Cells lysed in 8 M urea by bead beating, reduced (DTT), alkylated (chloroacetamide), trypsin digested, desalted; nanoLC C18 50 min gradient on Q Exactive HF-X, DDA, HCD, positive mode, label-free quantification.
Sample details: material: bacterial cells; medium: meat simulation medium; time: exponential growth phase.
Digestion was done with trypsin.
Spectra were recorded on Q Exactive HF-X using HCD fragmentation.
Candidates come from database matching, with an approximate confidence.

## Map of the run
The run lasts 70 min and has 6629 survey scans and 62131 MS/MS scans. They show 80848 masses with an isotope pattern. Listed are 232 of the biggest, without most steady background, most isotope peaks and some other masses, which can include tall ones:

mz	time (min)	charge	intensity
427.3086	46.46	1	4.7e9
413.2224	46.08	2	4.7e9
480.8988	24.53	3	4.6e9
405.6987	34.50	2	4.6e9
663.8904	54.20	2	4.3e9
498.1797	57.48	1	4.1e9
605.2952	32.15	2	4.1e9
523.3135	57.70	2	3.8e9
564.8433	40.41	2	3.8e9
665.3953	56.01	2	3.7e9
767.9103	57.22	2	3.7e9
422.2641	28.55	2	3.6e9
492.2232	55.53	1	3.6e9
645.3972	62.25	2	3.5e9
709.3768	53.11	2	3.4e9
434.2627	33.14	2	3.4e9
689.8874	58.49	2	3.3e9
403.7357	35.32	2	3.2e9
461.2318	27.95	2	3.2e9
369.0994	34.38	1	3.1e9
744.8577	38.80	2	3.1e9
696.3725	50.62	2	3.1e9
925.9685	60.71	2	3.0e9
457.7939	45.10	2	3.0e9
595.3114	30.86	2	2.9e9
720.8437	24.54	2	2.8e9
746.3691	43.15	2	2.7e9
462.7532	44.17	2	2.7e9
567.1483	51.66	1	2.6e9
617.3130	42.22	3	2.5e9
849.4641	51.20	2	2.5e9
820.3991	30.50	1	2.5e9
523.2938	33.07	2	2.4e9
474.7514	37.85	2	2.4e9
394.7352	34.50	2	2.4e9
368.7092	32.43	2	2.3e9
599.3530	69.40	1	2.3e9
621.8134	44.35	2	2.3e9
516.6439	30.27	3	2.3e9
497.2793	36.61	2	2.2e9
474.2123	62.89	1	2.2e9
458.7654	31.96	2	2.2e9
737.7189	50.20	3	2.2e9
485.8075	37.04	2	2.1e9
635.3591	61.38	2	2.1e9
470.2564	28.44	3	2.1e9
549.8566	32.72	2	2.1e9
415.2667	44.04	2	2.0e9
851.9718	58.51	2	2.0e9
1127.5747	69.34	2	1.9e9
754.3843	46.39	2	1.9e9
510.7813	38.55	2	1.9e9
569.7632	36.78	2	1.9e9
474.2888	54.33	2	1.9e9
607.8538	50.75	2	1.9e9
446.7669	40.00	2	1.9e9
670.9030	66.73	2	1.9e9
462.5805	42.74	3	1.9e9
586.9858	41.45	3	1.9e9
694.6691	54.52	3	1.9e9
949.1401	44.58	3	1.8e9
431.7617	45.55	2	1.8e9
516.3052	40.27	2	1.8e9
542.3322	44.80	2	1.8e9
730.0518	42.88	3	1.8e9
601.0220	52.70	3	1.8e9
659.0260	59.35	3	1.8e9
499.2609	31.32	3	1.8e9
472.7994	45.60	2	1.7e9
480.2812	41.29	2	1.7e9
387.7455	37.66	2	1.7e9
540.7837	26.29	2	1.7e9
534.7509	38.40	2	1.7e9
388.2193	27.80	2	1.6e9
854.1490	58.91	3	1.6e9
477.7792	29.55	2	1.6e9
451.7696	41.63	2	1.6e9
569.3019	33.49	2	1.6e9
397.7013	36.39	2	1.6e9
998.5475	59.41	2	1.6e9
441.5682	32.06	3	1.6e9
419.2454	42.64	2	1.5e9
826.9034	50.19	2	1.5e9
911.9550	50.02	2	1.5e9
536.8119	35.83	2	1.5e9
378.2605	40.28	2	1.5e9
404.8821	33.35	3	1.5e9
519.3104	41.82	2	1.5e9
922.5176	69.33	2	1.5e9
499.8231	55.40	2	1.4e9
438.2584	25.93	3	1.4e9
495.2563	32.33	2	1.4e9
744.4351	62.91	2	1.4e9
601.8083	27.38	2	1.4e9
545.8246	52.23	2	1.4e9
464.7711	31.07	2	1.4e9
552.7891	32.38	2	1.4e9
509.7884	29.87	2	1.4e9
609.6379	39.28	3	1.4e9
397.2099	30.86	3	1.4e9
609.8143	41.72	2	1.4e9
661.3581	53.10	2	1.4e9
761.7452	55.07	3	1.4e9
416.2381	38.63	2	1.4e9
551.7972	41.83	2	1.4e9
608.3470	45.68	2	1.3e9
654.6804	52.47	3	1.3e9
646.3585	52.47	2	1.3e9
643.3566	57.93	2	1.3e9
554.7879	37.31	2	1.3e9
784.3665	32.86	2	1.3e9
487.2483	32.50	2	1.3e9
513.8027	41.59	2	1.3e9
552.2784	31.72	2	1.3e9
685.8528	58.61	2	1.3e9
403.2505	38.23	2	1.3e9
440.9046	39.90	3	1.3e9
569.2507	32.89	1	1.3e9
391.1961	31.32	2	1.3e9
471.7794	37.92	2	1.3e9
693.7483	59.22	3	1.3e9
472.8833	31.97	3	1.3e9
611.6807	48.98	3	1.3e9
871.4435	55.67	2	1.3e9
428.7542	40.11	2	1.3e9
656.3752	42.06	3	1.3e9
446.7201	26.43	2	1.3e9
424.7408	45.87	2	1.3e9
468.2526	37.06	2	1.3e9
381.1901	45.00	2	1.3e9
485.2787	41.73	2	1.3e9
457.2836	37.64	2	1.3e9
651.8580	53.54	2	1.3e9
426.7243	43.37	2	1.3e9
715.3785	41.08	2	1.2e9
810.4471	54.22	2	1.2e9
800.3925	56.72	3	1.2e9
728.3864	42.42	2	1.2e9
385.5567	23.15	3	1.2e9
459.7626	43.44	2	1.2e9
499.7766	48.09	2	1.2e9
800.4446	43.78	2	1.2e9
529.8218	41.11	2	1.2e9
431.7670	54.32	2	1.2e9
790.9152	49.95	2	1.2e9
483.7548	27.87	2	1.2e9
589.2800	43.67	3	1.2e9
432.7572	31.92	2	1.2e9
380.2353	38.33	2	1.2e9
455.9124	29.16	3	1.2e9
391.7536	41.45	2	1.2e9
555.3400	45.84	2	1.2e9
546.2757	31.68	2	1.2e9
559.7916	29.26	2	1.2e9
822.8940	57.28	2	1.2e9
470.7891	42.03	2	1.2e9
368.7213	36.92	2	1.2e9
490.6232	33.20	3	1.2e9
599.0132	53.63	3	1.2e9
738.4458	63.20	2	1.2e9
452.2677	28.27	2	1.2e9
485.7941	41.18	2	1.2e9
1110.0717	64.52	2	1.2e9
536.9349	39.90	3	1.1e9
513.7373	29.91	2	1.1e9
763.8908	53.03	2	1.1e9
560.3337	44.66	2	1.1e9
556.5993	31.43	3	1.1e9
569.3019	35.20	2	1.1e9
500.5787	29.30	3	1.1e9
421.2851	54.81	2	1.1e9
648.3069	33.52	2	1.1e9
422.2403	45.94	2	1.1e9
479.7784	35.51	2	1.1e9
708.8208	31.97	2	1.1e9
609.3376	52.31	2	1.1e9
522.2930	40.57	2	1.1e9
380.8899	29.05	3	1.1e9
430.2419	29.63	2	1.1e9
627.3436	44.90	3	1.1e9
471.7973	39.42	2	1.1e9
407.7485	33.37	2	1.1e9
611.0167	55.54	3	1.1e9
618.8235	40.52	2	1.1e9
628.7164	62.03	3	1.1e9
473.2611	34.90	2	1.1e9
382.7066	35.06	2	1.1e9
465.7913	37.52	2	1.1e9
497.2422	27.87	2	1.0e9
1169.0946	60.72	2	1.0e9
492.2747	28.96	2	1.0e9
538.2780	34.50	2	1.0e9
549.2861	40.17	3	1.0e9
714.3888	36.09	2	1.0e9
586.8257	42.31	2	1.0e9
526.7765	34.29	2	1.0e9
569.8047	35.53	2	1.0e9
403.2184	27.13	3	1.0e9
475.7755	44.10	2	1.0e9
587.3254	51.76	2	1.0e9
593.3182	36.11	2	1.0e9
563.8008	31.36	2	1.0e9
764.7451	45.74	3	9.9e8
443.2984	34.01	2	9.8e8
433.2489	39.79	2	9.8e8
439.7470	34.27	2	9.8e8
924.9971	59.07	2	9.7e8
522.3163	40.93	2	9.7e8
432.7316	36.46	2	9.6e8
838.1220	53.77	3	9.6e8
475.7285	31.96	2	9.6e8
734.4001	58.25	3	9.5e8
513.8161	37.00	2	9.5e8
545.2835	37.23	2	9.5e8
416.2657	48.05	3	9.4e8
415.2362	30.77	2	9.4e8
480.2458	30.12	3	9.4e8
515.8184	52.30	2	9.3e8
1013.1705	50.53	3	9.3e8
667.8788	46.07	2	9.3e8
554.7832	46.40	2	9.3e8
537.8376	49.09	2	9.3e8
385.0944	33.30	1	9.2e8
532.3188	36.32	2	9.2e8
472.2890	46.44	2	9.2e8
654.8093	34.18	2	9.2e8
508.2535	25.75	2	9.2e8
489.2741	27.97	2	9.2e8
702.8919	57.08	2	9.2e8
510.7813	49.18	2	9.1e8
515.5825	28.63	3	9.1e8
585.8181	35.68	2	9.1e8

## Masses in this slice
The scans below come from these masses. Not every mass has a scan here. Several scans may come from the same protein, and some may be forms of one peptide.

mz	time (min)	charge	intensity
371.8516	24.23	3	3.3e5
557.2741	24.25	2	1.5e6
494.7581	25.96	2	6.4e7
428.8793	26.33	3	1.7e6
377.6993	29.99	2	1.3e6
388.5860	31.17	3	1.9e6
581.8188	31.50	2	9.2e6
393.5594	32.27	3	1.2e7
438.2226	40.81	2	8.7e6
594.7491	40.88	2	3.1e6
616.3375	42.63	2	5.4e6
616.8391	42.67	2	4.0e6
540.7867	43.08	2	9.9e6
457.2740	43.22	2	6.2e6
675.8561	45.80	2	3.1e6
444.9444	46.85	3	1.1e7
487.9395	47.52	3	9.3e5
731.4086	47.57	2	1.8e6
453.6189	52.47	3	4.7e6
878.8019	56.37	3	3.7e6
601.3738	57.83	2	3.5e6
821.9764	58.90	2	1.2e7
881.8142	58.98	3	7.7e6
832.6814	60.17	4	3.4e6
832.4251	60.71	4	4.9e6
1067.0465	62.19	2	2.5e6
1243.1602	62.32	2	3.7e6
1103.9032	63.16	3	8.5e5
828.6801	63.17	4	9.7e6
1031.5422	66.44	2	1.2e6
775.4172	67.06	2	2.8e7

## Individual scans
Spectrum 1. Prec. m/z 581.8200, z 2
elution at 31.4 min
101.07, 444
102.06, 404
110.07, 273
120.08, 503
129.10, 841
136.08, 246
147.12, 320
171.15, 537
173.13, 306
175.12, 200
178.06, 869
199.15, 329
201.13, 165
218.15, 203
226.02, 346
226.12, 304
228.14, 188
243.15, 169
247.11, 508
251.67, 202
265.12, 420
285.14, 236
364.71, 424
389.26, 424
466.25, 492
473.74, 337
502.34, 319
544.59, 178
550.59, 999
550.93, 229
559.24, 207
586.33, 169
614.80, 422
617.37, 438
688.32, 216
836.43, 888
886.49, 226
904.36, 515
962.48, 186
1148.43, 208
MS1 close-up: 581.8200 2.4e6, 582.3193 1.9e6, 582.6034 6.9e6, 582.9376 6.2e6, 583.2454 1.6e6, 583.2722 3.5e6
Peptide matches:
#1 VVQPATAYDAK (prob. 0.90)
Annotated peaks: 136.08 imm. Y, 147.12 y1, 171.15 a2, 199.15 b2, 201.13 y2-17, 218.15 y2, 473.74 y9-18(2+), 836.43 y8

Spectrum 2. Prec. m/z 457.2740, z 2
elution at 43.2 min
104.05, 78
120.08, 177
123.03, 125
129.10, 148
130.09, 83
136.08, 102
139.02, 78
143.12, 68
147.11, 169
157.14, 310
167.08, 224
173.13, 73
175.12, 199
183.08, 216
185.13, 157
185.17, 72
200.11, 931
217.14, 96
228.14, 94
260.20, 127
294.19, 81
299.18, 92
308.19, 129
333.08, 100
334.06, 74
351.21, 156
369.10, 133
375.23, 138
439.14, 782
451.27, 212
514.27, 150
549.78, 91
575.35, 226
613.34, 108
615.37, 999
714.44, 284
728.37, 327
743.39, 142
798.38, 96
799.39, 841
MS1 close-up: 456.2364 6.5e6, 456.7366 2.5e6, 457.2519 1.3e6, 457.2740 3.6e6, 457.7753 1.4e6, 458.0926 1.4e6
Peptide matches:
#1 AQVPLVMR (prob. 0.90)
Annotated peaks: 104.05 imm. M, 175.12 y1, 183.08 b2-17, 200.11 b2, 299.18 b3, 308.19 y5(2+), 615.37 y5, 714.44 y6
Probable co-eluting peptide: IADVYGFK/2 at m/z 456.75, with 147.11 y1, 185.13 b2, 294.19 y2, 351.21 y3, 514.27 y4, 613.34 y5, 728.37 y6

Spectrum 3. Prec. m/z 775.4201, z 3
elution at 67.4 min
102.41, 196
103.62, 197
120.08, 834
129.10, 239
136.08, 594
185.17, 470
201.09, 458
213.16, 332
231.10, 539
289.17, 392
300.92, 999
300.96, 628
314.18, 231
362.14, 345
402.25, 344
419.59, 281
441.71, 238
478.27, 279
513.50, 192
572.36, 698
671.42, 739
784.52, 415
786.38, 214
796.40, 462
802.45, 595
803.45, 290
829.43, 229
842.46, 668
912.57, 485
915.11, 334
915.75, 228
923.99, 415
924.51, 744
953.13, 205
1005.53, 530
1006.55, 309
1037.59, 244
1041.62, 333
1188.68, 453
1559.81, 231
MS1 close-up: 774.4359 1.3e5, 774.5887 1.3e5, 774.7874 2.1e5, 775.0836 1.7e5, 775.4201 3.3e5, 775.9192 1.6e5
Peptide matches: unassigned

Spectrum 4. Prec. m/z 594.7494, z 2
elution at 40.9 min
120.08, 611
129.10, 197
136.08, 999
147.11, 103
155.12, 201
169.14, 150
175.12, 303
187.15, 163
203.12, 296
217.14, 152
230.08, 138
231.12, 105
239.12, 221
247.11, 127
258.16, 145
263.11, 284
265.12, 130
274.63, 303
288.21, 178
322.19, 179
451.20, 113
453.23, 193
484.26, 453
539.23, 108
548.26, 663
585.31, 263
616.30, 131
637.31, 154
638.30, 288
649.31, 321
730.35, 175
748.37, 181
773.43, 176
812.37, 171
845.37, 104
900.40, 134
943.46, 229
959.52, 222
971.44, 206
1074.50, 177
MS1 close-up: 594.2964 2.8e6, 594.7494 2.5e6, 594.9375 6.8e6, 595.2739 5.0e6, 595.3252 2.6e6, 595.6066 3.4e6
Peptide matches:
#1 DNNDNYMFR (prob. 0.99)
Annotated peaks: 120.08 imm. F, 136.08 imm. Y, 175.12 y1, 230.08 b2, 322.19 y2, 453.23 y3, 616.30 y4, 730.35 y5, 845.37 y6

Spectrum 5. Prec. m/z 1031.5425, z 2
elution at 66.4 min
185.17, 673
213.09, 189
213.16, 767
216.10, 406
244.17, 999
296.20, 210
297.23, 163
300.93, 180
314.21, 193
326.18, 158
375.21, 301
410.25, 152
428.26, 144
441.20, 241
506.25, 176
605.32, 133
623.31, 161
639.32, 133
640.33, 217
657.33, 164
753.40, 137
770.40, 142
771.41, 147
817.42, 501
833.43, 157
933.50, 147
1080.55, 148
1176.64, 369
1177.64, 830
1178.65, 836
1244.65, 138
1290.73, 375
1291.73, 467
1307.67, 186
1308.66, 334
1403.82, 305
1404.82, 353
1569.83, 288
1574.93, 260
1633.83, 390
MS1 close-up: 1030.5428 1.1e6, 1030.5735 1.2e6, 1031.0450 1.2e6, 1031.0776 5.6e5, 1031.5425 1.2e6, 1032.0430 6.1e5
Peptide matches:
#1 IVTNPDIDLM[Oxidation]VLDVMMPK as its M+2 isotope (prob. 0.99)
Annotated peaks: 185.17 a2, 213.16 b2, 244.17 y2, 296.20 b3-18, 314.21 b3, 326.18 int. PDI, 375.21 y3, 410.25 b4-18, 428.26 b4, 441.20 int. PDID, 506.25 y4, 605.32 y5, 623.31 b6-17, 833.43 y7, 1307.67 y11

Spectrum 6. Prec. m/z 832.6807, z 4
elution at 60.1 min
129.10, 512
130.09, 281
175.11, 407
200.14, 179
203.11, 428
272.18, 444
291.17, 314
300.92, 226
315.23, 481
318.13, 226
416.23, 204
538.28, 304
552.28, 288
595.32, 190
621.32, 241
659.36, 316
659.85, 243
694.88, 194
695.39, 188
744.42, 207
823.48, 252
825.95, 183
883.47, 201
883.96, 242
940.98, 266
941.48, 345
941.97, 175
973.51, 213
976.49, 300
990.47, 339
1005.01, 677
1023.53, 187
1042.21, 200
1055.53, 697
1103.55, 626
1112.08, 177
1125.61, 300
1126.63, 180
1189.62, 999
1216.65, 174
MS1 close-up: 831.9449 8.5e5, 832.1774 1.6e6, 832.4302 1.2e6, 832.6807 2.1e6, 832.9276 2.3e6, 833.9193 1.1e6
Peptide matches:
#1 TTDMDKIQGLITGADDYVAKPFNPLEVM[Oxidation]AR as its M+2 isotope (prob. 0.90)
Annotated peaks: 175.11 a2, 200.14 int. AK, 203.11 b2, 318.13 b3, 416.23 y7(2+), 552.28 b10(2+), 595.32 y10(2+), 621.32 y5, 659.36 y11(2+), 694.88 y12(2+), 744.42 y13(2+), 825.95 y14(2+), 883.47 y15(2+), 940.98 y16(2+), 941.48 y16(2+) 13C, 976.49 y17(2+), 990.47 b9, 1005.01 y18(2+), 1023.53 y19-64(2+), 1055.53 y19(2+), 1103.55 b10, 1112.08 y20(2+), 1189.62 y10, 1216.65 b11

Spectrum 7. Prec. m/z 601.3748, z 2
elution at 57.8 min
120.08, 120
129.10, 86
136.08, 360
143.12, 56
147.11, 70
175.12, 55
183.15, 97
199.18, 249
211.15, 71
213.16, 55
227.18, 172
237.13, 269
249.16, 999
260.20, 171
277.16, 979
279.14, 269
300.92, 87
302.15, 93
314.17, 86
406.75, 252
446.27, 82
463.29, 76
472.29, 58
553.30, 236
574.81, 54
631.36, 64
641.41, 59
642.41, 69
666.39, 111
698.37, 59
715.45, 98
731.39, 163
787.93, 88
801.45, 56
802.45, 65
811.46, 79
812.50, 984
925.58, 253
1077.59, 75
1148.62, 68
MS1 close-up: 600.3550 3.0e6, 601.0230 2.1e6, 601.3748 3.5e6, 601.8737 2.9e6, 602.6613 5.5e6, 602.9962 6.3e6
Peptide matches:
#1 YIIPLGVADIK (prob. 0.99)
Annotated peaks: 129.10 y1-18, 136.08 imm. Y, 147.11 y1, 183.15 int. IP-28, 199.18 int. II-28, 211.15 int. IP, 227.18 int. II, 249.16 a2, 260.20 y2, 277.16 b2, 406.75 y8(2+), 446.27 y4, 463.29 y9(2+), 553.30 int. PLGVAD, 715.45 y7, 812.50 y8, 925.58 y9

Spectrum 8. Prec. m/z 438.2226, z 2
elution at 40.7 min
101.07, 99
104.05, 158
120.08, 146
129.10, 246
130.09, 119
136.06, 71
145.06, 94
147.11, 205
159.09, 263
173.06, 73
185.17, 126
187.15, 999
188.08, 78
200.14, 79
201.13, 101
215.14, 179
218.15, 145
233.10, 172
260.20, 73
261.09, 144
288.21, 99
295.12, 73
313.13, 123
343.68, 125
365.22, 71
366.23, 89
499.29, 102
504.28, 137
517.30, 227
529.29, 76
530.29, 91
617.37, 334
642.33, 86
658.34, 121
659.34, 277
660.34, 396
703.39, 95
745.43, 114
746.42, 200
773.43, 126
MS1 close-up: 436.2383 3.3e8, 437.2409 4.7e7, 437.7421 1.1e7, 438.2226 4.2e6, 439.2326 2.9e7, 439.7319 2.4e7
Peptide matches: unidentified

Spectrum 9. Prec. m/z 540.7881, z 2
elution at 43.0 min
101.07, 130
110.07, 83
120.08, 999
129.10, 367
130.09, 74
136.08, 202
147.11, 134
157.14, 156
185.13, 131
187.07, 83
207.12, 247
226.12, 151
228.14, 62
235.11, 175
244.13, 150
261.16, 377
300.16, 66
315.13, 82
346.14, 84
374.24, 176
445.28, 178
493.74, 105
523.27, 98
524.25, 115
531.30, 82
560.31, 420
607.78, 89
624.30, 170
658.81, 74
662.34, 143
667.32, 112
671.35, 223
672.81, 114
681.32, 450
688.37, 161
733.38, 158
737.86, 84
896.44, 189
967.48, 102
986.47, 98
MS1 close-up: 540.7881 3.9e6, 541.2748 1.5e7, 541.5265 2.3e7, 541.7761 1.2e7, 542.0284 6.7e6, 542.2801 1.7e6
Peptide matches:
#1 IAYAMLQDR (prob. 0.99)
Annotated peaks: 101.07 imm. Q, 136.08 imm. Y, 157.14 a2, 185.13 b2, 531.30 y4, 662.34 y5, 733.38 y6, 896.44 y7, 967.48 y8
Probable co-eluting peptide: FSEEKVEHFNNLQDALNK/4 at m/z 541.28, with 147.11 y1, 235.11 b2, 261.16 y2, 374.24 y3, 445.28 y4, 560.31 y5, 688.37 y6, 986.47 b8

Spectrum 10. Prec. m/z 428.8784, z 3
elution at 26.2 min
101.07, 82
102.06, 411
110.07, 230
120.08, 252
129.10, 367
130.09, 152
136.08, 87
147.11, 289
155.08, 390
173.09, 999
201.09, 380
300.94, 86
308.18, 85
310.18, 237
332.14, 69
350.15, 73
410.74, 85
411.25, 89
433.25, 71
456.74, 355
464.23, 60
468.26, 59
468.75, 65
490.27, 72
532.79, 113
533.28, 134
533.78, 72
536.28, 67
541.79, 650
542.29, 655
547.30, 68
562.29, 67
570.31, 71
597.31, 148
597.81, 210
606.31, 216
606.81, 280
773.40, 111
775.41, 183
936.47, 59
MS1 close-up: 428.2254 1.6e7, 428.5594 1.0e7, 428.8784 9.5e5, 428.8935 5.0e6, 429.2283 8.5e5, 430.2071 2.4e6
Peptide matches: unknown

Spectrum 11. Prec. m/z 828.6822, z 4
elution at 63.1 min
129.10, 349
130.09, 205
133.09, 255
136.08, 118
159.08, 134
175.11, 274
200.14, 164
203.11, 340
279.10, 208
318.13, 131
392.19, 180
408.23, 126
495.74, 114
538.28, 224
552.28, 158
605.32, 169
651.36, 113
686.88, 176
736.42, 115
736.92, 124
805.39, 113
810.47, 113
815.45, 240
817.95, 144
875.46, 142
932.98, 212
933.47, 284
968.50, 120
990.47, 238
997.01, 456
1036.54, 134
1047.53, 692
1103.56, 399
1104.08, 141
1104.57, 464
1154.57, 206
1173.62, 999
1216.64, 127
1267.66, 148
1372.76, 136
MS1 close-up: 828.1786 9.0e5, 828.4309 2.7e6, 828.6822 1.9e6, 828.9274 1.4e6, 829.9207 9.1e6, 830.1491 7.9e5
Peptide matches:
#1 TTDMDKIQGLITGADDYVAKPFNPLEVMAR as its M+2 isotope (prob. 0.99)
Annotated peaks: 136.08 imm. Y, 159.08 int. TG, 175.11 a2, 200.14 int. AK, 203.11 b2, 279.10 int. DY, 318.13 b3, 408.23 y7(2+), 495.74 b9(2+), 552.28 b10(2+), 605.32 y5, 651.36 y11(2+), 686.88 y12(2+), 736.42 y13(2+), 736.92 y13(2+) 13C, 805.39 b7, 815.45 y7, 817.95 y14(2+), 875.46 y15(2+), 932.98 y16(2+), 968.50 y17(2+), 990.47 b9, 997.01 y18(2+), 1036.54 y28(3+), 1047.53 y19(2+), 1103.56 b10, 1104.08 y20(2+), 1104.57 b10 13C, 1173.62 y10, 1216.64 b11, 1372.76 y12

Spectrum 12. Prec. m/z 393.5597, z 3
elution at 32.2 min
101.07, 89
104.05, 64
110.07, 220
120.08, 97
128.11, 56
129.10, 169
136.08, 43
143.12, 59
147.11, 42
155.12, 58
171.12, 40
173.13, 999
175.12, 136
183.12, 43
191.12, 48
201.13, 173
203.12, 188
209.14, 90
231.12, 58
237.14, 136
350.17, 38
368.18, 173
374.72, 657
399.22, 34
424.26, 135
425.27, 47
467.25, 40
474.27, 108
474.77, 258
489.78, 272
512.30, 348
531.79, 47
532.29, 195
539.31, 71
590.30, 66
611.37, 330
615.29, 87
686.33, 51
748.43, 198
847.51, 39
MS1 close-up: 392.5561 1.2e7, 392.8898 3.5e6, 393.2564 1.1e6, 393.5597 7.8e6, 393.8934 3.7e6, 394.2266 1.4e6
Peptide matches:
#1 TVMVHVSHLR (prob. 0.99)
Annotated peaks: 104.05 imm. M, 110.07 imm. H, 173.13 a2, 175.12 y1, 183.12 b2-18, 201.13 b2, 203.12 int. VM-28, 209.14 int. VH-28, 231.12 int. VM, 237.14 int. VH, 368.18 int. MVH, 374.72 y6(2+), 424.26 y7(2+), 425.27 y3, 467.25 int. VMVH, 489.78 y8(2+), 512.30 y4, 539.31 y9(2+), 611.37 y5, 748.43 y6, 847.51 y7

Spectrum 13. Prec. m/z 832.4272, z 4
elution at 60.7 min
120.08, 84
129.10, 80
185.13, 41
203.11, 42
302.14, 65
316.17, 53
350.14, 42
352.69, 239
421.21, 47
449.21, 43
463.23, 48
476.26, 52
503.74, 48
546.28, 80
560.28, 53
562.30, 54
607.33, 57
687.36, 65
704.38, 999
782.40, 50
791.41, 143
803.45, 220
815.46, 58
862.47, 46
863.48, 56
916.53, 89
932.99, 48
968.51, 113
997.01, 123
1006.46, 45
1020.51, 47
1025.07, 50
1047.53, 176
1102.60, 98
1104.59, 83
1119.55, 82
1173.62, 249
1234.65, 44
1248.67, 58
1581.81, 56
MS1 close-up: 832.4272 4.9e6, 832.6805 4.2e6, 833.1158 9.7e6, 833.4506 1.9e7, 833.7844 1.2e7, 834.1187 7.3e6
Peptide matches:
#1 TTDM[Oxidation]DKIQGLITGADDYVAKPFNPLEVMAR as its M+1 isotope (prob. 0.90)
Annotated peaks: 120.08 imm. F, 203.11 b2, 449.21 int. DYVA, 503.74 b9(2+), 560.28 b10(2+), 815.46 y7, 932.99 y16(2+), 997.01 y18(2+), 1006.46 b9, 1047.53 y19(2+), 1119.55 b10, 1173.62 y10

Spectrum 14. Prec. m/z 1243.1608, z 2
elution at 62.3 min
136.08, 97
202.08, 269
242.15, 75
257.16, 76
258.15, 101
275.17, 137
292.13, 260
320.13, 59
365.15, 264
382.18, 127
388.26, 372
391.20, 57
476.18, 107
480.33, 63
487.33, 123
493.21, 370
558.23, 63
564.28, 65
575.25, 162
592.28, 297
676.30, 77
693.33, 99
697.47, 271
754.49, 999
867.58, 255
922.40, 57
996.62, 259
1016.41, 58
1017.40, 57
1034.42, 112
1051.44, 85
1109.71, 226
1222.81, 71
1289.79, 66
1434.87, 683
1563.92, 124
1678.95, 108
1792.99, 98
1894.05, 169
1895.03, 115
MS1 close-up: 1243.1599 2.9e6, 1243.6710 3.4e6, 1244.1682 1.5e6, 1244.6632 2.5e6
Peptide matches:
#1 SNYQVTNDEPDILEIGPLVIQK (prob. 0.99)
Annotated peaks: 136.08 imm. Y, 202.08 b2, 242.15 int. IQ, 257.16 y2-18, 258.15 y2-17, 275.17 y2, 292.13 int. YQ, 365.15 b3, 388.26 y3, 391.20 int. YQV, 476.18 b4-17, 487.33 y4, 493.21 b4, 564.28 a5, 575.25 b5-17, 592.28 b5, 676.30 b6-17, 693.33 b6, 697.47 y6, 754.49 y7, 867.58 y8, 922.40 b8, 996.62 y9, 1034.42 b9-17, 1051.44 b9, 1109.71 y10, 1434.87 y13, 1563.92 y14, 1678.95 y15, 1792.99 y16, 1894.05 y17

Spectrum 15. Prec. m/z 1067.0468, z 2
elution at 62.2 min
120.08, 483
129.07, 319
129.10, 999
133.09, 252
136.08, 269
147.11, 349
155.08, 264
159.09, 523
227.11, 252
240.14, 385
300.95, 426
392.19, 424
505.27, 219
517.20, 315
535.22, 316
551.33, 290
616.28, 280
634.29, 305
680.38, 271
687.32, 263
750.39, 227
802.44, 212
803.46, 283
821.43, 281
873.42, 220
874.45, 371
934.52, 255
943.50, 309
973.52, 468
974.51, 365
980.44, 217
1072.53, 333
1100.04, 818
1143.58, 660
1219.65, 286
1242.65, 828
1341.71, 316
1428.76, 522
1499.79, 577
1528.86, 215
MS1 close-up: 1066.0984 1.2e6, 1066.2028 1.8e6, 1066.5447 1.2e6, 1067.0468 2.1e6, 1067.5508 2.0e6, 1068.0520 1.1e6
Peptide matches:
#1 SGFGGEVASVVAESSAFYQLK (prob. 0.99)
Annotated peaks: 120.08 imm. F, 129.10 y1-18, 136.08 imm. Y, 147.11 y1, 517.20 b6-18, 535.22 b6, 551.33 y4, 616.28 b7-18, 634.29 b7, 687.32 b8-18, 873.42 b10-18, 943.50 y8, 1072.53 y9, 1143.58 y10, 1242.65 y11, 1341.71 y12, 1428.76 y13, 1499.79 y14

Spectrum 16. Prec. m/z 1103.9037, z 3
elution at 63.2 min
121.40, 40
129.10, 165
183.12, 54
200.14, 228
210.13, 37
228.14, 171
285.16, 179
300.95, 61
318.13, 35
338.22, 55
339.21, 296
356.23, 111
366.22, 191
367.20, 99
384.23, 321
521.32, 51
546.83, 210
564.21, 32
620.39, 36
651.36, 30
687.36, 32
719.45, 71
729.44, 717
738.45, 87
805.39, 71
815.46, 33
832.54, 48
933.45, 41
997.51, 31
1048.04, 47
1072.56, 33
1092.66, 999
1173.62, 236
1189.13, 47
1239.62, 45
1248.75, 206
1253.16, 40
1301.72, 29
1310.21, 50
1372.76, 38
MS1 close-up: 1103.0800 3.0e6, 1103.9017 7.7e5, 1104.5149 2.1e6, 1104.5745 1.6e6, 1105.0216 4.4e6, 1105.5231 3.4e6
Peptide matches:
#1 TTDMDKIQGLITGADDYVAKPFNPLEVMAR (prob. 0.60)
Annotated peaks: 318.13 b3, 564.21 b5, 651.36 y11(2+), 805.39 b7, 815.46 y7, 933.45 b8, 1173.62 y10, 1189.13 y22(2+), 1239.62 b23-17(2+), 1253.16 y23(2+), 1301.72 y11, 1372.76 y12

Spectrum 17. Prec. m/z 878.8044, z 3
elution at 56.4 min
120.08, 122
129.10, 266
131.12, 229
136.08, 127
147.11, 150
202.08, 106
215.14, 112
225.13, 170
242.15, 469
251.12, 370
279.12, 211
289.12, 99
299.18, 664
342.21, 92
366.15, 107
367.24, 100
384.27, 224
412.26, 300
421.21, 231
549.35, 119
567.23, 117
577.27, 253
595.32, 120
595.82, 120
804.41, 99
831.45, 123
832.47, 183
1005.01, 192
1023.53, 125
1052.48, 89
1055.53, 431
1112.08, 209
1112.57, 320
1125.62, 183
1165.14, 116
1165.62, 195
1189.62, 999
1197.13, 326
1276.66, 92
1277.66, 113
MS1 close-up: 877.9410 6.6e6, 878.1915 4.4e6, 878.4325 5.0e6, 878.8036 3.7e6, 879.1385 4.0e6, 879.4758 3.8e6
Peptide matches:
#1 IQGLITGADDYVAKPFNPLEVM[Oxidation]AR (prob. 0.90)
Annotated peaks: 120.08 imm. F, 136.08 imm. Y, 215.14 int. IT, 225.13 b2-17, 242.15 b2, 299.18 b3, 342.21 int. LEV, 384.27 a4, 412.26 b4, 831.45 y7, 1005.01 y18(2+), 1023.53 y19-64(2+), 1055.53 y19(2+), 1112.08 y20(2+), 1112.57 y20(2+) 13C, 1125.62 y10-64, 1189.62 y10, 1197.13 y22(2+)

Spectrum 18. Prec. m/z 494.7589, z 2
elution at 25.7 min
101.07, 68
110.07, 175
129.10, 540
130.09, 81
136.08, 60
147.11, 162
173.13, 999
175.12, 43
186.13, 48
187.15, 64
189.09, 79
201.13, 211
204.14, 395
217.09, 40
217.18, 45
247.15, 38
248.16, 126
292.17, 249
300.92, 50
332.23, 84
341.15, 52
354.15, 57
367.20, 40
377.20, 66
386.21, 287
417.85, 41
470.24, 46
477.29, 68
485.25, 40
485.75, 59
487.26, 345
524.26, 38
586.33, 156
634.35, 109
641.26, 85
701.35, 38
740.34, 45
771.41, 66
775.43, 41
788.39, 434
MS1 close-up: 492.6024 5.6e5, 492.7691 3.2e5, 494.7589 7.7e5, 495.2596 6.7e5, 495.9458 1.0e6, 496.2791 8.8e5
Peptide matches:
#1 TVSDVPNEK (prob. 0.99)
Annotated peaks: 129.10 y1-18, 130.09 y1-17, 147.11 y1, 173.13 a2, 201.13 b2, 341.15 int. PNE, 485.75 precursor-18(2+), 487.26 y4, 586.33 y5, 701.35 y6, 788.39 y7

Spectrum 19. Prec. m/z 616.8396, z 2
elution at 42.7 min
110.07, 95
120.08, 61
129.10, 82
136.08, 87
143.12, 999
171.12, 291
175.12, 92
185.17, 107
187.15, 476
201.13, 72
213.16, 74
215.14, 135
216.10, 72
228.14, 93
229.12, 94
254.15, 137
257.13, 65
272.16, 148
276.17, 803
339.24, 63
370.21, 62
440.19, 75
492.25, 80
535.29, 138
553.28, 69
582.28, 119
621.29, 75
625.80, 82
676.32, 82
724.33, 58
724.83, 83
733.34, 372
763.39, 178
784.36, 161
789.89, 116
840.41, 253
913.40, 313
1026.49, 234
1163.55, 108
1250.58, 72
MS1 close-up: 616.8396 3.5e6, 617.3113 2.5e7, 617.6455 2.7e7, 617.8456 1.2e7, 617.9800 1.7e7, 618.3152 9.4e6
Peptide matches:
#1 LGGAAVPMPYQK as its M+1 isotope (prob. 0.80)
Annotated peaks: 129.10 y1-18, 136.08 imm. Y, 143.12 a2, 171.12 b2, 228.14 b3, 257.13 int. GGAA, 370.21 b5, 535.29 y4, 763.39 y6

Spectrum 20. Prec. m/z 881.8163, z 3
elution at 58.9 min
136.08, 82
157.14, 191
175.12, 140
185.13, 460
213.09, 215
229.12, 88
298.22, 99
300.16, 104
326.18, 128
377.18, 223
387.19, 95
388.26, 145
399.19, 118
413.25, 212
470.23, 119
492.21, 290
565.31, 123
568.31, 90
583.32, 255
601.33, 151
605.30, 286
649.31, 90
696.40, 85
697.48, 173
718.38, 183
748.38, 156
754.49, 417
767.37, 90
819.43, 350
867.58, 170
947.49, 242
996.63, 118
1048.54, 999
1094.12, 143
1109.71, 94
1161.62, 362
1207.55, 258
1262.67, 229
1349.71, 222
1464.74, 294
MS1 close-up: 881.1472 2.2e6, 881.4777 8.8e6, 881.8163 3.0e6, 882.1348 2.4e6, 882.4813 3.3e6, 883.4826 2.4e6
Peptide matches:
#1 RSNYQVTNDEPDILEIGPLVIQK as its M+2 isotope (prob. 0.90)
Annotated peaks: 136.08 imm. Y, 388.26 y3, 649.31 b5, 697.48 y6, 748.38 b6, 754.49 y7, 867.58 y8, 996.63 y9, 1109.71 y10, 1207.55 b10

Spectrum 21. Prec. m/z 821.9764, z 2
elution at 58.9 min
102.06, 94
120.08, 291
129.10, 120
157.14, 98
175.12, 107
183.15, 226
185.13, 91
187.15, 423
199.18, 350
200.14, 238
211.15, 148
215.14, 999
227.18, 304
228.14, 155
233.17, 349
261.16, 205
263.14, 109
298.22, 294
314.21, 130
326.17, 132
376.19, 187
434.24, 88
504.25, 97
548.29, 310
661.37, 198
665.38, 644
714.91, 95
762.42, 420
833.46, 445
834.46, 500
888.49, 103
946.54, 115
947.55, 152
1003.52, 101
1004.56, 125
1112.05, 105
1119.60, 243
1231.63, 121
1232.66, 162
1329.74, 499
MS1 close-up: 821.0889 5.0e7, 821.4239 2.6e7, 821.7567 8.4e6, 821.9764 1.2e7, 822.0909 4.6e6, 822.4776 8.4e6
Peptide matches:
#1 TLVPLDTETIINSVK (prob. 0.90)
Annotated peaks: 102.06 imm. E, 129.10 y1-18, 187.15 a2, 215.14 b2, 314.21 b3, 326.17 int. PLD, 665.38 y12(2+), 714.91 y13(2+), 1119.60 y10, 1329.74 y12
Probable co-eluting peptide: IFDFSLSKEDMAEIATLNTGTR/3 at m/z 820.42, with 175.12 y1, 261.16 b2, 376.19 b3, 434.24 y4, 548.29 y5, 661.37 y6, 762.42 y7, 833.46 y8, 946.54 y9

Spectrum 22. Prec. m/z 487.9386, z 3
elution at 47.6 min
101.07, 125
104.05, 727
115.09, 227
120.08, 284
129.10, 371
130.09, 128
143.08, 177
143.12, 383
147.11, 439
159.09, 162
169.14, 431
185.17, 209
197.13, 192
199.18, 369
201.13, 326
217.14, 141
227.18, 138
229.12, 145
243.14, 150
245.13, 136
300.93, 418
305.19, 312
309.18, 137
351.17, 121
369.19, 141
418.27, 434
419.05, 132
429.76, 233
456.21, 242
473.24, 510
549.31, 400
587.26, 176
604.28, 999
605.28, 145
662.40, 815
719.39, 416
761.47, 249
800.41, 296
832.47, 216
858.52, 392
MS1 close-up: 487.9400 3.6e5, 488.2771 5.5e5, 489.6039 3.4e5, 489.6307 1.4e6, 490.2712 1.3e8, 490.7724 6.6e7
Peptide matches:
#1 KESQMPVLMLSAK (prob. 0.99)
Annotated peaks: 101.07 imm. Q, 104.05 imm. M, 129.10 y1-18, 130.09 y1-17, 147.11 y1, 169.14 int. PV-28, 197.13 int. PV, 201.13 y2-17, 217.14 int. LM-28, 245.13 int. LM, 305.19 y3, 351.17 b6(2+), 418.27 y4, 429.76 y8(2+), 456.21 b4-17, 473.24 b4, 549.31 y5, 587.26 b5-17, 604.28 b5, 662.40 y6, 761.47 y7, 800.41 b7, 858.52 y8

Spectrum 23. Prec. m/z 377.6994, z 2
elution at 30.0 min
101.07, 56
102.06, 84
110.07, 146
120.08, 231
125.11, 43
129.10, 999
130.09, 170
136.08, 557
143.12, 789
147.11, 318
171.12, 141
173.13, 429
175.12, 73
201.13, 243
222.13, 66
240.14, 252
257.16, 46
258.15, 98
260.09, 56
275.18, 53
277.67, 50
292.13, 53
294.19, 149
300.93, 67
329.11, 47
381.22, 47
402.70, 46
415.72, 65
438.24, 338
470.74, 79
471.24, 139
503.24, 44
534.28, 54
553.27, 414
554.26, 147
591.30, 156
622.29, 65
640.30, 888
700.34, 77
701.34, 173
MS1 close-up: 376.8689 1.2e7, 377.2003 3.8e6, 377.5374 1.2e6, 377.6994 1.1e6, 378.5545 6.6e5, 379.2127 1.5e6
Peptide matches:
#1 LSDGSFK as its M+1 isotope (prob. 0.99)
Annotated peaks: 120.08 imm. F, 129.10 y1-18, 130.09 y1-17, 147.11 y1, 173.13 a2, 201.13 b2, 260.09 int. SDG, 292.13 int. GSF, 294.19 y2, 381.22 y3, 438.24 y4, 553.27 y5, 622.29 y6-18, 640.30 y6

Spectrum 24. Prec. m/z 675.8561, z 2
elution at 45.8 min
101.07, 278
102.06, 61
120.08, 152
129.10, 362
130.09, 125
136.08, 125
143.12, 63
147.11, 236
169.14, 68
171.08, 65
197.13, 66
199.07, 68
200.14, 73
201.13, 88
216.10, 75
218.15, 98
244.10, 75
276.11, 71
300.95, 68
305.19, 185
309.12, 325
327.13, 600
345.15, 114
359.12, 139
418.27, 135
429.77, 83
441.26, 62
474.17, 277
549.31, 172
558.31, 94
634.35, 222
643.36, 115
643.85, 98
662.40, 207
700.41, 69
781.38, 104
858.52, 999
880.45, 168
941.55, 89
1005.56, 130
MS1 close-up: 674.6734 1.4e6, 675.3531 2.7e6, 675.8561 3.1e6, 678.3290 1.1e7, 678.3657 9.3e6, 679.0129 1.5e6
Peptide matches:
#1 ESQM[Oxidation]PVLMLSAK as its M+1 isotope (prob. 0.99)
Annotated peaks: 101.07 imm. Q, 102.06 a1, 129.10 y1-18, 130.09 y1-17, 147.11 y1, 169.14 int. PV-28, 197.13 int. PV, 199.07 b2-18, 200.14 y2-18, 201.13 y2-17, 216.10 int. SQ, 218.15 y2, 276.11 int. QM[Oxidation], 305.19 y3, 327.13 b3-18, 345.15 b3, 418.27 y4, 429.77 y8(2+), 441.26 int. PVLM, 474.17 b4-18, 549.31 y5, 558.31 y10-18(2+), 643.36 precursor-64(2+), 662.40 y6, 858.52 y8, 1005.56 y9

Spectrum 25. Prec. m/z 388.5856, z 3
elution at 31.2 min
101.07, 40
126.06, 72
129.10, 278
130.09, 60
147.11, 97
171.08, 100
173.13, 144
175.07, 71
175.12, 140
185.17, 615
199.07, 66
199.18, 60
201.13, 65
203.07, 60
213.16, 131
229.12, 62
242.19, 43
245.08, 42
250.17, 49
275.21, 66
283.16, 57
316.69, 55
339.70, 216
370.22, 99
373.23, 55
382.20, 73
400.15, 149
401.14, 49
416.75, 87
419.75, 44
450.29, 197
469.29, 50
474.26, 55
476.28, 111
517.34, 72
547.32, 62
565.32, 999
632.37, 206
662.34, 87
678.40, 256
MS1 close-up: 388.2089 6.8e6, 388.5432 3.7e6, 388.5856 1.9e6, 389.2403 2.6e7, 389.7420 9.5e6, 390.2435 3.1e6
Peptide matches:
#1 LLVVHEAVKR (prob. 0.90)
Annotated peaks: 175.12 y1, 199.18 a2, 370.22 y6(2+), 419.75 y7(2+), 469.29 y8(2+)

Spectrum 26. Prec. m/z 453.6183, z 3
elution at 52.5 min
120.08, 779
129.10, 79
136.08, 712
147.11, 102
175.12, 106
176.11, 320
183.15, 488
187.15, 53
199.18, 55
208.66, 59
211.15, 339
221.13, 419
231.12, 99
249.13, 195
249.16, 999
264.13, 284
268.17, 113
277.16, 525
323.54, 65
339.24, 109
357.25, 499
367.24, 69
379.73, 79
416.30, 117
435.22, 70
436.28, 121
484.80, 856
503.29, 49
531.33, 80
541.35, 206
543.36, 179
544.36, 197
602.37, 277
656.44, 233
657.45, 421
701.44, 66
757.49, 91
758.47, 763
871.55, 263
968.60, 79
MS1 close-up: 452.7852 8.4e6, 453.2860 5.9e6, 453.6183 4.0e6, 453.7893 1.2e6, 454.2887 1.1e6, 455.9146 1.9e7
Peptide matches:
#1 YIIPLGVADIKR as its M+1 isotope (prob. 0.99)
Annotated peaks: 136.08 imm. Y, 175.12 y1, 183.15 int. IP-28, 208.66 y3(2+), 211.15 int. IP, 249.16 a2, 268.17 int. PLG, 277.16 b2, 323.54 y9(3+), 367.24 int. PLGV, 379.73 y7(2+), 416.30 y3, 436.28 y8(2+), 484.80 y9(2+), 531.33 y4, 541.35 y10(2+), 602.37 y5, 701.44 y6, 758.47 y7, 871.55 y8, 968.60 y9

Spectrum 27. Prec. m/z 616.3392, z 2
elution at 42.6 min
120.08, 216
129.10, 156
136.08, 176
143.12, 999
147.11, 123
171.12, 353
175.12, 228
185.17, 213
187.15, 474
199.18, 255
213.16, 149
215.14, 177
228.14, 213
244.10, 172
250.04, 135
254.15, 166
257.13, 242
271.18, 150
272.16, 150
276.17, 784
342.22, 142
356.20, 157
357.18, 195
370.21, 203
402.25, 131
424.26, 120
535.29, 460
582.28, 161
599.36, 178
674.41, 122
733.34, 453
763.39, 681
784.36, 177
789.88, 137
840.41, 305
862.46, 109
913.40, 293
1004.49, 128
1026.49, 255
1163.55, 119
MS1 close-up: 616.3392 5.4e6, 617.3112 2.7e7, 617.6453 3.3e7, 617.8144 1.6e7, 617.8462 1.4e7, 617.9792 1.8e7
Peptide matches:
#1 LGGAAVPMPYQK (prob. 0.99)
Annotated peaks: 129.10 y1-18, 136.08 imm. Y, 143.12 a2, 147.11 y1, 171.12 b2, 228.14 b3, 257.13 int. GGAA, 342.22 a5, 370.21 b5, 535.29 y4, 763.39 y6, 862.46 y7
Probable co-eluting peptide: GITINTSHIEYETDTR/3 at m/z 617.31, with 175.12 y1, 272.16 b3, 276.17 y2, 784.36 y6, 913.40 y7, 1026.49 y8, 1163.55 y9

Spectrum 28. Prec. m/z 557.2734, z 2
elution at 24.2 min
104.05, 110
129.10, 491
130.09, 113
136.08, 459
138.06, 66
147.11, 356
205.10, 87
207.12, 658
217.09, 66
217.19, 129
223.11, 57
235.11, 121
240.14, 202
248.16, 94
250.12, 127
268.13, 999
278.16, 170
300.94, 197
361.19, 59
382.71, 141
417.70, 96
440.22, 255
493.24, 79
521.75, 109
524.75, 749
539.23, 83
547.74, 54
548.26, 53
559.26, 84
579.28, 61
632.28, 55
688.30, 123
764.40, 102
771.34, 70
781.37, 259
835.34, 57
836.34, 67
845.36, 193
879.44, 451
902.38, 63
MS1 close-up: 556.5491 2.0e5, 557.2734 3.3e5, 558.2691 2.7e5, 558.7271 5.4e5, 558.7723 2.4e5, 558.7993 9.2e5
Peptide matches:
#1 AYN[Deamidated]GKEAMTK (prob. 0.99)
Annotated peaks: 104.05 imm. M, 129.10 y1-18, 130.09 y1-17, 136.08 imm. Y, 147.11 y1, 207.12 a2, 235.11 b2, 248.16 y2, 268.13 b5(2+), 361.19 y3-18, 382.71 y7(2+), 440.22 y8(2+), 521.75 y9(2+), 548.26 precursor-18(2+), 579.28 y5, 764.40 y7, 879.44 y8

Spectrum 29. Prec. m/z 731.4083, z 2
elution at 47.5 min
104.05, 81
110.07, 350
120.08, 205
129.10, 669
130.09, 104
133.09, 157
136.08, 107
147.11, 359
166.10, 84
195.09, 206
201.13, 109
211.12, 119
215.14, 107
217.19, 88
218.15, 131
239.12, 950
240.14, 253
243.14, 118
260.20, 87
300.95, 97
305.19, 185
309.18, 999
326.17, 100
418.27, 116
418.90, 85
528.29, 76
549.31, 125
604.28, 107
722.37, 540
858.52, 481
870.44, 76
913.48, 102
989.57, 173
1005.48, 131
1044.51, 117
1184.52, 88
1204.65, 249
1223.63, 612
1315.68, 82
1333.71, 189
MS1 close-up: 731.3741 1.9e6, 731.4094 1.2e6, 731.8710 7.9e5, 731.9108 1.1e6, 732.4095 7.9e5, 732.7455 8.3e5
Same neutral mass as scan 22, in a different charge state and at about the same time. Shared peaks include scan 22's b5, y1, y3, y4, y5 and y8.
Peptide matches:
#1 KESQMPVLMLSAK (prob. 0.90)
Annotated peaks: 104.05 imm. M, 129.10 y1-18, 130.09 y1-17, 147.11 y1, 201.13 y2-17, 218.15 y2, 240.14 b2-18, 305.19 y3, 418.27 y4, 549.31 y5, 604.28 b5, 858.52 y8, 913.48 b8, 989.57 y9, 1044.51 b9, 1204.65 y11, 1315.68 b12, 1333.71 y12

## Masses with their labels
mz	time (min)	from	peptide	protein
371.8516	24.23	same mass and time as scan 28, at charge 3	AYN[Deamidated]GKEAMTK	Response regulator transcription factor (A0AAW9JWJ3)
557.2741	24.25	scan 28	AYN[Deamidated]GKEAMTK	Response regulator transcription factor (A0AAW9JWJ3)
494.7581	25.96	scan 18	TVSDVPNEK	Alpha-ketoacid dehydrogenase subunit beta (A0AAW9JZJ1)
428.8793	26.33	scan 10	no label	-
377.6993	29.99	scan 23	LSDGSFK as its M+1 isotope	Replication initiator protein A (A0AAW9K7L9)
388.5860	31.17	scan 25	LLVVHEAVKR	Alpha-ketoacid dehydrogenase subunit beta (A0AAW9JZJ1)
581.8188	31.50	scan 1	VVQPATAYDAK	Alpha-ketoacid dehydrogenase subunit beta (A0AAW9JZJ1)
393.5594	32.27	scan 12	TVMVHVSHLR	Response regulator transcription factor (A0AAW9JWJ3)
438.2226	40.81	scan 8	no label	-
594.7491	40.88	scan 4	DNNDNYMFR	Replication initiator protein A (A0AAW9K7L9)
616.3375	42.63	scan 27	LGGAAVPMPYQK	Alpha-ketoacid dehydrogenase subunit beta (A0AAW9JZJ1)
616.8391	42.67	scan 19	LGGAAVPMPYQK as its M+1 isotope (uncertain)	Alpha-ketoacid dehydrogenase subunit beta (A0AAW9JZJ1), if the peptide is right
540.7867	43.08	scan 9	IAYAMLQDR	Replication initiator protein A (A0AAW9K7L9)
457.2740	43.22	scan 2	AQVPLVMR	Alpha-ketoacid dehydrogenase subunit beta (A0AAW9JZJ1)
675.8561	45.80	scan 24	ESQM[Oxidation]PVLMLSAK as its M+1 isotope	Response regulator transcription factor (A0AAW9JWJ3)
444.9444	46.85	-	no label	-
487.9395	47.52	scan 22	KESQMPVLMLSAK	Response regulator transcription factor (A0AAW9JWJ3)
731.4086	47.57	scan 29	KESQMPVLMLSAK	Response regulator transcription factor (A0AAW9JWJ3)
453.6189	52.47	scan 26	YIIPLGVADIKR as its M+1 isotope	Alpha-ketoacid dehydrogenase subunit beta (A0AAW9JZJ1)
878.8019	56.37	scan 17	IQGLITGADDYVAKPFNPLEVM[Oxidation]AR	Response regulator transcription factor (A0AAW9JWJ3)
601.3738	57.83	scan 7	YIIPLGVADIK	Alpha-ketoacid dehydrogenase subunit beta (A0AAW9JZJ1)
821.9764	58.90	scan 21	TLVPLDTETIINSVK	Alpha-ketoacid dehydrogenase subunit beta (A0AAW9JZJ1)
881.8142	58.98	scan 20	RSNYQVTNDEPDILEIGPLVIQK as its M+2 isotope	Response regulator transcription factor (A0AAW9JWJ3)
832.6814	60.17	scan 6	TTDMDKIQGLITGADDYVAKPFNPLEVM[Oxidation]AR as its M+2 isotope	Response regulator transcription factor (A0AAW9JWJ3)
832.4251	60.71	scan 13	TTDM[Oxidation]DKIQGLITGADDYVAKPFNPLEVMAR as its M+1 isotope	Response regulator transcription factor (A0AAW9JWJ3)
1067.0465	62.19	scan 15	SGFGGEVASVVAESSAFYQLK	Alpha-ketoacid dehydrogenase subunit beta (A0AAW9JZJ1)
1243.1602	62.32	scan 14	SNYQVTNDEPDILEIGPLVIQK	Response regulator transcription factor (A0AAW9JWJ3)
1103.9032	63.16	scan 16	TTDMDKIQGLITGADDYVAKPFNPLEVMAR (uncertain)	Response regulator transcription factor (A0AAW9JWJ3), if the peptide is right
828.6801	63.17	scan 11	TTDMDKIQGLITGADDYVAKPFNPLEVMAR as its M+2 isotope	Response regulator transcription factor (A0AAW9JWJ3)
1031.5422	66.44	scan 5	IVTNPDIDLM[Oxidation]VLDVMMPK as its M+2 isotope	Response regulator transcription factor (A0AAW9JWJ3)
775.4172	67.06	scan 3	no label	-

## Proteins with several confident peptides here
- Scans 1, 2, 7, 15, 18, 21, 25, 26 and 27: 9 peptides of Alpha-ketoacid dehydrogenase subunit beta (RAK27_09515, A0AAW9JZJ1). These scans cover residues 109-116, 145-155, 179-199, 237-251, 256-286 and 292-303 of its 332 residues. Scan 19 may belong here too.
- Scans 4, 9 and 23: 3 peptides of Replication initiator protein A (RAK27_18580, A0AAW9K7L9). These scans cover residues 38-46, 105-111 and 291-299 of its 327 residues.
- Scans 5, 6, 11, 12, 13, 14, 17, 20, 22, 24, 28 and 29: 9 peptides of Response regulator transcription factor (RAK27_15070, A0AAW9JWJ3). These scans cover residues 30-57, 69-111, 118-140 and 194-203 of its 229 residues. Scan 16 may belong here too.